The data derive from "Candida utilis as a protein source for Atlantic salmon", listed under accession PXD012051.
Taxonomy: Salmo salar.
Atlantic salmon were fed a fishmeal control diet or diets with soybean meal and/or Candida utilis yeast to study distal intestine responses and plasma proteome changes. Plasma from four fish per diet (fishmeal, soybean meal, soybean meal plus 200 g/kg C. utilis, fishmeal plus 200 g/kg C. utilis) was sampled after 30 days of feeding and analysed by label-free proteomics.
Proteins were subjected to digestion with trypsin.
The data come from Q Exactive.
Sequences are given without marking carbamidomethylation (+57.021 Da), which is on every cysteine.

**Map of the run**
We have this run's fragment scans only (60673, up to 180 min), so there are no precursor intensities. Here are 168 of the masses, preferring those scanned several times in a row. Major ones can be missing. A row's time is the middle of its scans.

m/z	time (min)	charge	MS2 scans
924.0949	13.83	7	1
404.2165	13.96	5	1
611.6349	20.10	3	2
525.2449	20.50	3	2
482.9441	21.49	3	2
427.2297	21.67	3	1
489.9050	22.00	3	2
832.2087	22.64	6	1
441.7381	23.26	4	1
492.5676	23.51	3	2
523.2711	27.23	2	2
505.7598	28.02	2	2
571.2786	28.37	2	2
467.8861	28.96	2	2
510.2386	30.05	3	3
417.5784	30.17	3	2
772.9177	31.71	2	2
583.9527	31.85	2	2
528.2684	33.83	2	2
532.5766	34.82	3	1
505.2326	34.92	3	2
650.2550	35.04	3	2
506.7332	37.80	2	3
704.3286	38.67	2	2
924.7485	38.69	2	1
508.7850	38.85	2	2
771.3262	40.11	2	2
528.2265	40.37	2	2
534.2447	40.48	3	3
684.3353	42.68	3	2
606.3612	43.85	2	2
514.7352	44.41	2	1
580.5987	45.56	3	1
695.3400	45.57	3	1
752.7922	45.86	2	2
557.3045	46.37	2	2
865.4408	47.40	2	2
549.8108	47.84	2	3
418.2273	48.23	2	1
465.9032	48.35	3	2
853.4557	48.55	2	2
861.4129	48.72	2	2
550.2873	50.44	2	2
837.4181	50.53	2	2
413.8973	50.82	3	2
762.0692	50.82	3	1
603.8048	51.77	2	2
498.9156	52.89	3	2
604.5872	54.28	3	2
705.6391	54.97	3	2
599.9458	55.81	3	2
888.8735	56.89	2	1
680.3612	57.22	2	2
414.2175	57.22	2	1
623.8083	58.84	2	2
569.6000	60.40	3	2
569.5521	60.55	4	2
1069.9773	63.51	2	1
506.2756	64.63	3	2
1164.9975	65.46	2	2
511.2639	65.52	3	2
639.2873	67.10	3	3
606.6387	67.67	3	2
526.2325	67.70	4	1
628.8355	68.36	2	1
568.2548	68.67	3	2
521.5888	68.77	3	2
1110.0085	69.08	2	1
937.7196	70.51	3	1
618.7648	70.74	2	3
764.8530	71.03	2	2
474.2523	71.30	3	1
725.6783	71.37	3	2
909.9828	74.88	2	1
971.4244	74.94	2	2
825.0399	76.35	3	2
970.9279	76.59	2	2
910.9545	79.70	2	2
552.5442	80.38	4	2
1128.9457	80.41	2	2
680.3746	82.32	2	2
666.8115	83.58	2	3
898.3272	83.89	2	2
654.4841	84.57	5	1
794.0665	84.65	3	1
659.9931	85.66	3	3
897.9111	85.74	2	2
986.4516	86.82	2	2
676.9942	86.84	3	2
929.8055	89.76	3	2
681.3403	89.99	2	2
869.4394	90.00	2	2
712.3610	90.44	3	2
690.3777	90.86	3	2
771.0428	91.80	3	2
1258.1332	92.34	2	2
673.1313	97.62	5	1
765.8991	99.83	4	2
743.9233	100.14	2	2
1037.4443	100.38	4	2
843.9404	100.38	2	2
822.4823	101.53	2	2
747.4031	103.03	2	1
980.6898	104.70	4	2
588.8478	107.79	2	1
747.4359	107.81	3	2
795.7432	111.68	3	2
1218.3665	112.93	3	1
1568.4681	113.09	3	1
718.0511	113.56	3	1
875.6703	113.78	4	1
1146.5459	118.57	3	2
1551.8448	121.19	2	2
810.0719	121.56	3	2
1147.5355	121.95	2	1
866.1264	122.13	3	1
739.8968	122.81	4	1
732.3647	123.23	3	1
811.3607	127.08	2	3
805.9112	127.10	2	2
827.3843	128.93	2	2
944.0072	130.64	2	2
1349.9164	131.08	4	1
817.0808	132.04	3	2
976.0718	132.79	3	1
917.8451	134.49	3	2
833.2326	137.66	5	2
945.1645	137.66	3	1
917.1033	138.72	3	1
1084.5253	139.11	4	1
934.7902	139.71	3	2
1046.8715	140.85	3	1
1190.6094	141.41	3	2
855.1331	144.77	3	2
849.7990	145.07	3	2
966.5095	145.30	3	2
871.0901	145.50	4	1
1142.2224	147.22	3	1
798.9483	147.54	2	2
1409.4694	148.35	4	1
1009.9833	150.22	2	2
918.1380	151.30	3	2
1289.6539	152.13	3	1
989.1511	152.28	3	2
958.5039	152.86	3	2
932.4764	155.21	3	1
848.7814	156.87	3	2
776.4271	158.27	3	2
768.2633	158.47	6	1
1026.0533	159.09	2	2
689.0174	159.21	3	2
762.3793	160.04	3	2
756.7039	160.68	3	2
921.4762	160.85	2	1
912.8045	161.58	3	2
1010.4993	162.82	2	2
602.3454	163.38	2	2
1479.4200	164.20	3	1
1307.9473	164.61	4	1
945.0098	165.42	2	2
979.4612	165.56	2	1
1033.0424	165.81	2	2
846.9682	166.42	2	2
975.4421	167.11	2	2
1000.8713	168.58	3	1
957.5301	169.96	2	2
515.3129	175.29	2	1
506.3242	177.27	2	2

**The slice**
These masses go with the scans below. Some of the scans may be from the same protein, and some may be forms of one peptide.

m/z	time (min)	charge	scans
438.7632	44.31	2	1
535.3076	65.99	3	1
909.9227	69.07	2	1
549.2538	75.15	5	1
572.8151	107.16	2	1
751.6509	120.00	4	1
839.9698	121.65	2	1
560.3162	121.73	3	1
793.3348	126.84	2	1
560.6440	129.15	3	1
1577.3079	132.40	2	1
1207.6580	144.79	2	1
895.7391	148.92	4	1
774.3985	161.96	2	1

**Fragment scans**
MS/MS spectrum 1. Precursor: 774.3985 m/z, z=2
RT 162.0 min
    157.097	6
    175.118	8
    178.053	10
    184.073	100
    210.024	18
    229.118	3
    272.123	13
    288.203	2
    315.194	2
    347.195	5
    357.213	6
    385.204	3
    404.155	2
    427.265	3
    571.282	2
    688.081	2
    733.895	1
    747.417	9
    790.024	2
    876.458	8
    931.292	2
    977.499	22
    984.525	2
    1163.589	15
Labelled peaks: {"b1": 157.097, "y1": 175.118, "b2": 272.123, "y2": 288.203, "a3": 357.213, "b3": 385.204, "b4": 571.282, "y6": 747.417, "y7": 876.458, "y8": 977.499, "y9": 1163.589}
Ranked matches:
1. (carb)-LDIWTEMNTLLR	0.85

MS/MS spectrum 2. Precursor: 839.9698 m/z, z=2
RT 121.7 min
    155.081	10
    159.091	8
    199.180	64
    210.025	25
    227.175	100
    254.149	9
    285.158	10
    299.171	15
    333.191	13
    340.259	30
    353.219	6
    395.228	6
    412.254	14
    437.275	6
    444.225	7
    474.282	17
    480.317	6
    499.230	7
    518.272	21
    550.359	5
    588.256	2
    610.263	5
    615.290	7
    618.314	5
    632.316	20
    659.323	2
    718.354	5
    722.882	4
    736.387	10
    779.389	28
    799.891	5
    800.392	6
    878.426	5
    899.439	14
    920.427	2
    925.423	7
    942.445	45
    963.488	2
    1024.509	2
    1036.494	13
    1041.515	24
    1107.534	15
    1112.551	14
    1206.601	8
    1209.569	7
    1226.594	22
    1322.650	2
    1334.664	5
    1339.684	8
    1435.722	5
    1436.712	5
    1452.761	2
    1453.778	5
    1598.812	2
Labelled peaks: {"imm. W": 159.091, "a2": 199.180, "b2": 227.175, "internal LNA": 299.171, "y2": 333.191, "b3": 340.259, "internal LLNA": 412.254, "y3-NH3": 444.225, "y4": 518.272, "b5-NH3": 550.359, "y5-NH3": 615.290, "y5": 632.316, "y6": 779.389, "y7-NH3": 925.423, "y7": 942.445, "y8": 1041.515, "y9": 1112.551, "y10-NH3": 1209.569, "y10": 1226.594, "y11-NH3": 1322.650, "y11": 1339.684, "y12": 1452.761}
Ranked matches:
1. LLLLNAVYFNGQWK	0.99

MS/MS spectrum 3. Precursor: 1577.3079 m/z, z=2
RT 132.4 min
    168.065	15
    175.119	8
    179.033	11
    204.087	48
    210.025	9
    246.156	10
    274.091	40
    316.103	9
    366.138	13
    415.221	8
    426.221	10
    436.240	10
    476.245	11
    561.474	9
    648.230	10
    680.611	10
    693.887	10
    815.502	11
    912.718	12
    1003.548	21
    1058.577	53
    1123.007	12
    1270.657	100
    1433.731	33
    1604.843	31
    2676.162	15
Labelled peaks: {"y1": 175.119, "y2": 246.156, "internal LTEA": 415.221, "y4": 476.245, "y7": 815.502, "b9": 1003.548, "y9": 1058.577, "y11": 1270.657, "y12": 1433.731}
Ranked matches:
1. KIGLSELFDSANLCGLYPDNELLLTEAR picked at isotope +2	0.90

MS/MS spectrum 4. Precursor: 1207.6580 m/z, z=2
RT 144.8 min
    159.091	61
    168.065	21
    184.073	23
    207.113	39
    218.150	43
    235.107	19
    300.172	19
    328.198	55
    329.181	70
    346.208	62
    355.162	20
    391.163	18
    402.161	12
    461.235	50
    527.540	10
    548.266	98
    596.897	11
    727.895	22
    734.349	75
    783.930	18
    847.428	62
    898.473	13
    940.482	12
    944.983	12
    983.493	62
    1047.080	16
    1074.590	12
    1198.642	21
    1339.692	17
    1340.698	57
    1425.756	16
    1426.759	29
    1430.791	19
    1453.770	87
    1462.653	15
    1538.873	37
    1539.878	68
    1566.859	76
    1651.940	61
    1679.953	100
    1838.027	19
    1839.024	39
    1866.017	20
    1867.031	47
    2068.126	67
Labelled peaks: {"imm. W": 159.091, "a2": 207.113, "y2": 218.150, "b2": 235.107, "internal LW": 300.172, "y3-H2O": 328.198, "y3-NH3": 329.181, "y3": 346.208, "b4-H2O": 391.163, "internal SDQA": 402.161, "y4": 461.235, "y5": 548.266, "y6": 734.349, "b14^2+": 783.930, "y7": 847.428, "b9": 983.493, "p-NH3^2+": 1198.642, "b12": 1340.698, "y12": 1430.791, "b13": 1453.770, "a14": 1538.873, "a14 iso1": 1539.878, "b14": 1566.859, "b15": 1679.953, "a16": 1838.027, "a16 iso1": 1839.024, "b16": 1866.017, "b16 iso1": 1867.031}
Ranked matches:
1. SFSSFSALRPFLIILWSDQAK picked at isotope +1	0.99

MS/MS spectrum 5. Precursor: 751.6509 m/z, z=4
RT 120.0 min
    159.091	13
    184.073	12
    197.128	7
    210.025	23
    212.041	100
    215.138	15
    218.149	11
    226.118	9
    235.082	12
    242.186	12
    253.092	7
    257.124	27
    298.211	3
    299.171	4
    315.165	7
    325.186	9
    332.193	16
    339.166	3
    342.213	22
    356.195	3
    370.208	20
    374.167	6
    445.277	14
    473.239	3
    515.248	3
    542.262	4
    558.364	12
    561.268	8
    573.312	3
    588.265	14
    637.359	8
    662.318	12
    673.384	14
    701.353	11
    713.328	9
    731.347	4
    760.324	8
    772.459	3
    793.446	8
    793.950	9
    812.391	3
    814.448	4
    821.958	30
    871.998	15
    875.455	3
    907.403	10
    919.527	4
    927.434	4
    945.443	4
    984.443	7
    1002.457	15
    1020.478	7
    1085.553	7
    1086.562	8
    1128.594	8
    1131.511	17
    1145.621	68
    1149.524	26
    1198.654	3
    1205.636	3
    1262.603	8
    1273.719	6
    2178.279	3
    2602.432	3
Labelled peaks: {"a2": 215.138, "y2": 218.149, "internal LK": 242.186, "internal GGAA": 257.124, "internal INA": 299.171, "y3-NH3": 315.165, "y3": 332.193, "b4-H2O": 339.166, "y4": 445.277, "internal PEFV": 473.239, "y5": 558.364, "y10^2+": 573.312, "internal PEFVD": 588.265, "y11^2+": 637.359, "y6": 673.384, "b14-NH3^2+": 701.353, "b7-H2O": 713.328, "b7": 731.347, "y7": 772.459, "y15^2+": 793.446, "y15^2+ iso1": 793.950, "b8-H2O": 812.391, "y16^2+": 821.958, "y8": 919.527, "b9-H2O": 927.434, "b9": 945.443, "b10-H2O": 984.443, "b10": 1002.457, "y10-NH3": 1128.594, "b11-H2O": 1131.511, "y10": 1145.621, "b11": 1149.524, "b12": 1262.603, "y11": 1273.719}
Ranked matches:
1. ELGGMKDVDGFLVGGAALKPEFVDIINAK	0.99

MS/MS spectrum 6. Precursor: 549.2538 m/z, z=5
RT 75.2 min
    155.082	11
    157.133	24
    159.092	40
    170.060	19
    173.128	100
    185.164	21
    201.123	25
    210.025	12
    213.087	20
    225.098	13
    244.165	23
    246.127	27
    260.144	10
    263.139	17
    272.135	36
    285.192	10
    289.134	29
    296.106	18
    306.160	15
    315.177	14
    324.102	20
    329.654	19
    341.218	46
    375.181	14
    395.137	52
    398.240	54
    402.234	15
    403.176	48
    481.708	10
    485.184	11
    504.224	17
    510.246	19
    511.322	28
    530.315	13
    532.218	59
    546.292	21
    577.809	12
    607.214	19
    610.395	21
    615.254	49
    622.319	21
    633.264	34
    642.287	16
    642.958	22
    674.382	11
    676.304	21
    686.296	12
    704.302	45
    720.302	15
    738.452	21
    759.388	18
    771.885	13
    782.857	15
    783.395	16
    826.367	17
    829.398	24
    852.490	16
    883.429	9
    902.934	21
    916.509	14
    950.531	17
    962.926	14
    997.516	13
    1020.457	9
Labelled peaks: {"b2": 272.135, "a3": 375.181, "b3": 403.176, "internal HSEM": 485.184, "a4": 504.224, "b4": 532.218, "b5-H2O": 615.254, "y5": 622.319, "b5": 633.264, "y15^3+": 642.287, "a6": 676.304, "b6-H2O": 686.296, "b6": 704.302, "y6": 759.388, "y12^2+": 782.857, "y13^2+": 826.367, "y15^2+": 962.926}
Ranked matches:
1. RDMETALCLSHDFFCVHSEMKK picked at isotope +1	0.90

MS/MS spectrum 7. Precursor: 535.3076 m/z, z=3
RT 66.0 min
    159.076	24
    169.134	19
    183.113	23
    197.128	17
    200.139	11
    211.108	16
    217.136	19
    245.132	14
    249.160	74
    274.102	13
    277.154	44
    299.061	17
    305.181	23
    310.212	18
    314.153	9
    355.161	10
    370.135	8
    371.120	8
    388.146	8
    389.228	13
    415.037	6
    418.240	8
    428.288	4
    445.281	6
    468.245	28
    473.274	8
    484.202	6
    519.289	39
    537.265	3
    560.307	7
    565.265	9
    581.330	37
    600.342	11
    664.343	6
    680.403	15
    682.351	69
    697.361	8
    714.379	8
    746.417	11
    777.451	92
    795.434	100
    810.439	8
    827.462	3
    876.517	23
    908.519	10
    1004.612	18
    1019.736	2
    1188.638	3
Labelled peaks: {"a2": 200.139, "b2-NH3": 211.108, "internal GDT": 274.102, "y3": 305.181, "internal PVL": 310.212, "internal NGDT": 388.146, "y7^2+": 389.228, "internal TVKV": 428.288, "y4": 468.245, "internal PVLY": 473.274, "b5-NH3": 484.202, "internal PVLYS": 560.307, "y5": 581.330, "y6": 680.403, "y7": 777.451, "b8-NH3": 810.439, "b8": 827.462, "y8": 876.517, "y9": 1004.612}
Ranked matches:
1. LNGDTVKVPVLYSAK	0.99
Further peaks fit a co-eluting peptide: YLLYTSVGR (2+, m/z 536.30): b2 277.154, y4 418.240, y5 519.289, y6 682.351, y7 795.434, y8 908.519

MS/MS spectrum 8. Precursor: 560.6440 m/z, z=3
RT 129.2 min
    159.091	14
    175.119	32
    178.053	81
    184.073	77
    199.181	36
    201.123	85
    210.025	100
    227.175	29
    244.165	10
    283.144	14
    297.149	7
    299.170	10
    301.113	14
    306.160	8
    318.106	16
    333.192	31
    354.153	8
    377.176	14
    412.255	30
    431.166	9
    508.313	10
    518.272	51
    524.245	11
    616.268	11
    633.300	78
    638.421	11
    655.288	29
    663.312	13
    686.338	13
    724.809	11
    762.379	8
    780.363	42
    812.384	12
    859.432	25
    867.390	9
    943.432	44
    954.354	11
Compared with scan 2, the neutral mass is about 0.99 Da heavier. Shared peaks include scan 2's b2, y2 and y4. Shifted by that mass: scan 2's y5 to 633.300, y6 to 780.363, y7 to 943.432.
Labelled peaks: {"imm. W": 159.091, "a2": 199.181, "b2": 227.175, "internal LNA": 299.170, "internal N(deam)GQ": 301.113, "y2": 333.192, "internal LLNA": 412.255, "y4": 518.272, "y5-NH3": 616.268, "y5": 633.300, "b6": 638.421, "y6": 780.363, "y7": 943.432}
Ranked matches:
1. LLLLNAVYFN(deam)GQWK	0.99

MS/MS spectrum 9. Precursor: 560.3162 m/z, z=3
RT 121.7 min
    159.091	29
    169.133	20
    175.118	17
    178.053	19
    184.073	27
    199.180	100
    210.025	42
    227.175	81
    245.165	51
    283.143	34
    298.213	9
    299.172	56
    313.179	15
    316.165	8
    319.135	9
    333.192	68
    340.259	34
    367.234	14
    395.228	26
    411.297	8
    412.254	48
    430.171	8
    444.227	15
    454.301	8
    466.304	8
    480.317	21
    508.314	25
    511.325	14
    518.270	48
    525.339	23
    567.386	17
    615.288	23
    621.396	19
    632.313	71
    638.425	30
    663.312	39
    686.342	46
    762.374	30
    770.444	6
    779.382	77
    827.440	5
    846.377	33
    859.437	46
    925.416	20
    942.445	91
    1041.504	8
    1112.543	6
Same neutral mass as scan 2, at another charge and at about the same time. Recurring here: scan 2's b3, y2, y4, y5, y6, y7, y8 and y9.
Labelled peaks: {"imm. W": 159.091, "a2": 199.180, "b2": 227.175, "internal LNA": 299.172, "y2-NH3": 316.165, "y2": 333.192, "b3": 340.259, "internal LLNA": 412.254, "y3-NH3": 444.227, "internal LLLN": 454.301, "y4": 518.270, "b5": 567.386, "y5-NH3": 615.288, "b6-NH3": 621.396, "y5": 632.313, "b6": 638.425, "y6": 779.382, "y7-NH3": 925.416, "y7": 942.445, "y8": 1041.504, "y9": 1112.543}
Ranked matches:
1. LLLLNAVYFNGQWK	0.99

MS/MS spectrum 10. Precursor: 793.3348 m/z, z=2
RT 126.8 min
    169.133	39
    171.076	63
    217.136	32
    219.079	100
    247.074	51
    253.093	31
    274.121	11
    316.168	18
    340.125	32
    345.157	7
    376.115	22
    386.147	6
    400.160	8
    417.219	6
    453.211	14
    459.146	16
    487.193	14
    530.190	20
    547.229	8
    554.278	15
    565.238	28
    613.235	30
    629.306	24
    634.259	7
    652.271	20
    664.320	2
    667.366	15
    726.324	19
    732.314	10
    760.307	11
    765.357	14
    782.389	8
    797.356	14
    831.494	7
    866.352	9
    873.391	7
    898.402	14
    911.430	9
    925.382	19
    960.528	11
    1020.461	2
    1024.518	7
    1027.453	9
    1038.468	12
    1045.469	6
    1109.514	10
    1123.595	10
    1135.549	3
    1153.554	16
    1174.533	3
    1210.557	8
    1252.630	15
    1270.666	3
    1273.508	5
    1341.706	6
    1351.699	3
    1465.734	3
Labelled peaks: {"a2": 219.079, "b2": 247.074, "internal SHD": 340.125, "internal ALC": 345.157, "b3": 376.115, "internal HDF": 400.160, "internal LSHD": 453.211, "b4-H2O": 459.146, "internal SHDF": 487.193, "b5-H2O": 530.190, "y4-H2O": 547.229, "y4": 565.238, "y5-H2O": 634.259, "y5": 652.271, "y6": 765.357, "y7": 925.382, "y8-H2O": 1020.461, "y8": 1038.468, "y9": 1109.514, "y10": 1210.557, "b11": 1273.508}
Ranked matches:
1. DMETALCLSHDFF	0.99

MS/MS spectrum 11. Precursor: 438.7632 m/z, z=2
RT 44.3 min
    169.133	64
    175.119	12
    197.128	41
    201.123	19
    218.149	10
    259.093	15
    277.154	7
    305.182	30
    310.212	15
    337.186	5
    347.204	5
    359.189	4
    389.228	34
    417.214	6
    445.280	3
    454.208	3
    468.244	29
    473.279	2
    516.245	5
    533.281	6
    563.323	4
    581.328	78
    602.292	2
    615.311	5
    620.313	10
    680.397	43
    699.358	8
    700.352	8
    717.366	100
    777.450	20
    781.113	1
Compared with scan 7, this peptide measures about 727.39 Da lighter. Recurring here: scan 7's y3, y4, y5, y6, y7 and y7^2+.
Labelled peaks: {"a2": 169.133, "b2": 197.128, "y2-NH3": 201.123, "y2": 218.149, "internal LY": 277.154, "y3": 305.182, "internal PVL": 310.212, "y7^2+": 389.228, "y4": 468.244, "internal PVLY": 473.279, "y5-H2O": 563.323, "y5": 581.328, "y6": 680.397, "y7": 777.450}
Ranked matches:
1. VPVLYSAK	0.99

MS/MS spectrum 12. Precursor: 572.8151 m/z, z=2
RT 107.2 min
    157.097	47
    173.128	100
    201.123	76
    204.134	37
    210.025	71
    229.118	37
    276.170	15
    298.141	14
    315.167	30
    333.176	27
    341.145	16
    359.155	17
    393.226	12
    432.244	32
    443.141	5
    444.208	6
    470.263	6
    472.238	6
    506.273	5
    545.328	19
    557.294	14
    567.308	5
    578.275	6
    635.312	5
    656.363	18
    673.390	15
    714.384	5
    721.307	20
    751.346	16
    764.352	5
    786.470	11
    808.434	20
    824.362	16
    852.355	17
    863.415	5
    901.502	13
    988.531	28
Labelled peaks: {"b1": 157.097, "y2": 204.134, "y3-H2O": 315.167, "y3": 333.176, "b3-H2O": 341.145, "b3": 359.155, "y4": 432.244, "internal SDLQ": 444.208, "internal DLQL": 470.263, "b4": 472.238, "y5": 545.328, "y6-NH3": 656.363, "y6": 673.390, "y7": 786.470, "y8": 901.502, "y9": 988.531}
Ranked matches:
1. (carb)-LSDLQLVEGK	0.90

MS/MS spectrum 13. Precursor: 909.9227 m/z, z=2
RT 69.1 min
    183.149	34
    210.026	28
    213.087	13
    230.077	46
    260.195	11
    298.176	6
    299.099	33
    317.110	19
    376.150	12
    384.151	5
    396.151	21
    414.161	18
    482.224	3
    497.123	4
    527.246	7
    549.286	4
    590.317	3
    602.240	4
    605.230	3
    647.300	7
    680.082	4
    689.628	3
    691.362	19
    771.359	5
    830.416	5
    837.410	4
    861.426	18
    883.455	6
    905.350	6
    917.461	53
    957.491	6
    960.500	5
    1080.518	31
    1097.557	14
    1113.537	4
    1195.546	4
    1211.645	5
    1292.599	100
Labelled peaks: {"internal PD": 213.087, "b2": 230.077, "y2": 260.195, "internal SPI": 298.176, "b3-H2O": 299.099, "b3": 317.110, "internal PDY": 376.150, "b4-H2O": 396.151, "b4": 414.161, "b5": 527.246, "y6": 691.362, "y8": 917.461, "y9": 1080.518, "y10": 1195.546, "y11": 1292.599}
Ranked matches:
1. NDSPIPDYPESSEQLK	0.99

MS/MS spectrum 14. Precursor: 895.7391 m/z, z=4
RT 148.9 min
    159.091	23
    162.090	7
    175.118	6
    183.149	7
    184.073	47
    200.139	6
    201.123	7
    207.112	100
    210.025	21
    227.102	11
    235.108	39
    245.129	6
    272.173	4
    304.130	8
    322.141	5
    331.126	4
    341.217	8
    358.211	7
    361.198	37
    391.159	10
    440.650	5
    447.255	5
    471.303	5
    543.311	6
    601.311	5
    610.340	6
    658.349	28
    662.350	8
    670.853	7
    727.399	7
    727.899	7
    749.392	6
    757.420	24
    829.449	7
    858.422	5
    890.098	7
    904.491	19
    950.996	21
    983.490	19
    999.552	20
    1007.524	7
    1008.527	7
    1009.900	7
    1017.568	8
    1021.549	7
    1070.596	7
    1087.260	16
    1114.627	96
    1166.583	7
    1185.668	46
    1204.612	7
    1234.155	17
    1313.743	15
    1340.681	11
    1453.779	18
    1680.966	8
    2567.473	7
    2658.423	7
Labelled peaks: {"imm. W": 159.091, "internal AK": 200.139, "internal VT": 201.123, "a2": 207.112, "y2-H2O": 227.102, "b2": 235.108, "internal PF": 245.129, "b3-H2O": 304.130, "b3": 322.141, "internal SDQ": 331.126, "internal PFL": 358.211, "b4-H2O": 391.159, "y6": 658.349, "b12-NH3^2+": 662.350, "b12^2+": 670.853, "b13^2+": 727.399, "b13^2+ iso1": 727.899, "y7": 757.420, "y8": 904.491, "y17^2+": 950.996, "b9": 983.490, "y9-H2O": 999.552, "y18^2+": 1007.524, "y9": 1017.568, "y10": 1114.627, "y11": 1185.668, "y12": 1313.743, "b12": 1340.681, "b13": 1453.779, "b24-H2O": 2658.423}
Ranked matches:
1. SFSSFSALRPFLIILWSDQAKAPLFVGRVTEP	0.90

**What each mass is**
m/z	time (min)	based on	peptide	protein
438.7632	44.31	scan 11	VPVLYSAK	Plasma protease C1 inhibitor isoform X1 (A0ABM3F5N5)
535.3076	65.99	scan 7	LNGDTVKVPVLYSAK	Plasma protease C1 inhibitor isoform X1 (A0ABM3F5N5)
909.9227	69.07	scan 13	NDSPIPDYPESSEQLK	Plasma protease C1 inhibitor isoform X1 (A0ABM3F5N5)
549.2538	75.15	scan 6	RDMETALCLSHDFFCVHSEMKK picked at isotope +1	Plasma protease C1 inhibitor isoform X1 (A0ABM3F5N5)
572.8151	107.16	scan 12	(carb)-LSDLQLVEGK	Plasma protease C1 inhibitor isoform X1 (A0ABM3F5N5)
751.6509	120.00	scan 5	ELGGMKDVDGFLVGGAALKPEFVDIINAK	Triosephosphate isomerase (A0A1S3P5Q0)
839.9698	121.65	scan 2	LLLLNAVYFNGQWK	Plasma protease C1 inhibitor isoform X1 (A0ABM3F5N5)
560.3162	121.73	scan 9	LLLLNAVYFNGQWK	Plasma protease C1 inhibitor isoform X1 (A0ABM3F5N5)
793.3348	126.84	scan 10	DMETALCLSHDFF	Plasma protease C1 inhibitor isoform X1 (A0ABM3F5N5)
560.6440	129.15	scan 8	LLLLNAVYFN(deam)GQWK	Plasma protease C1 inhibitor isoform X1 (A0ABM3F5N5)
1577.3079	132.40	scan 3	KIGLSELFDSANLCGLYPDNELLLTEAR picked at isotope +2	Plasma protease C1 inhibitor isoform X1 (A0ABM3F5N5)
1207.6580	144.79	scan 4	SFSSFSALRPFLIILWSDQAK picked at isotope +1	Plasma protease C1 inhibitor isoform X1 (A0ABM3F5N5)
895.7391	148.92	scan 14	SFSSFSALRPFLIILWSDQAKAPLFVGRVTEP	Plasma protease C1 inhibitor isoform X1 (A0ABM3F5N5)
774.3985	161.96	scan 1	(carb)-LDIWTEMNTLLR	Plasma protease C1 inhibitor isoform X1 (A0ABM3F5N5)

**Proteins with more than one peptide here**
- Scans 1, 2, 3, 4, 6, 7, 8, 9, 10, 11, 12, 13 and 14: 11 peptides of Plasma protease C1 inhibitor isoform X1 (LOC106609962, A0ABM3F5N5). These scans cover residues 57-72, 301-322, 400-413, 428-442, 478-487, 517-556 and 581-612 of its 612 residues.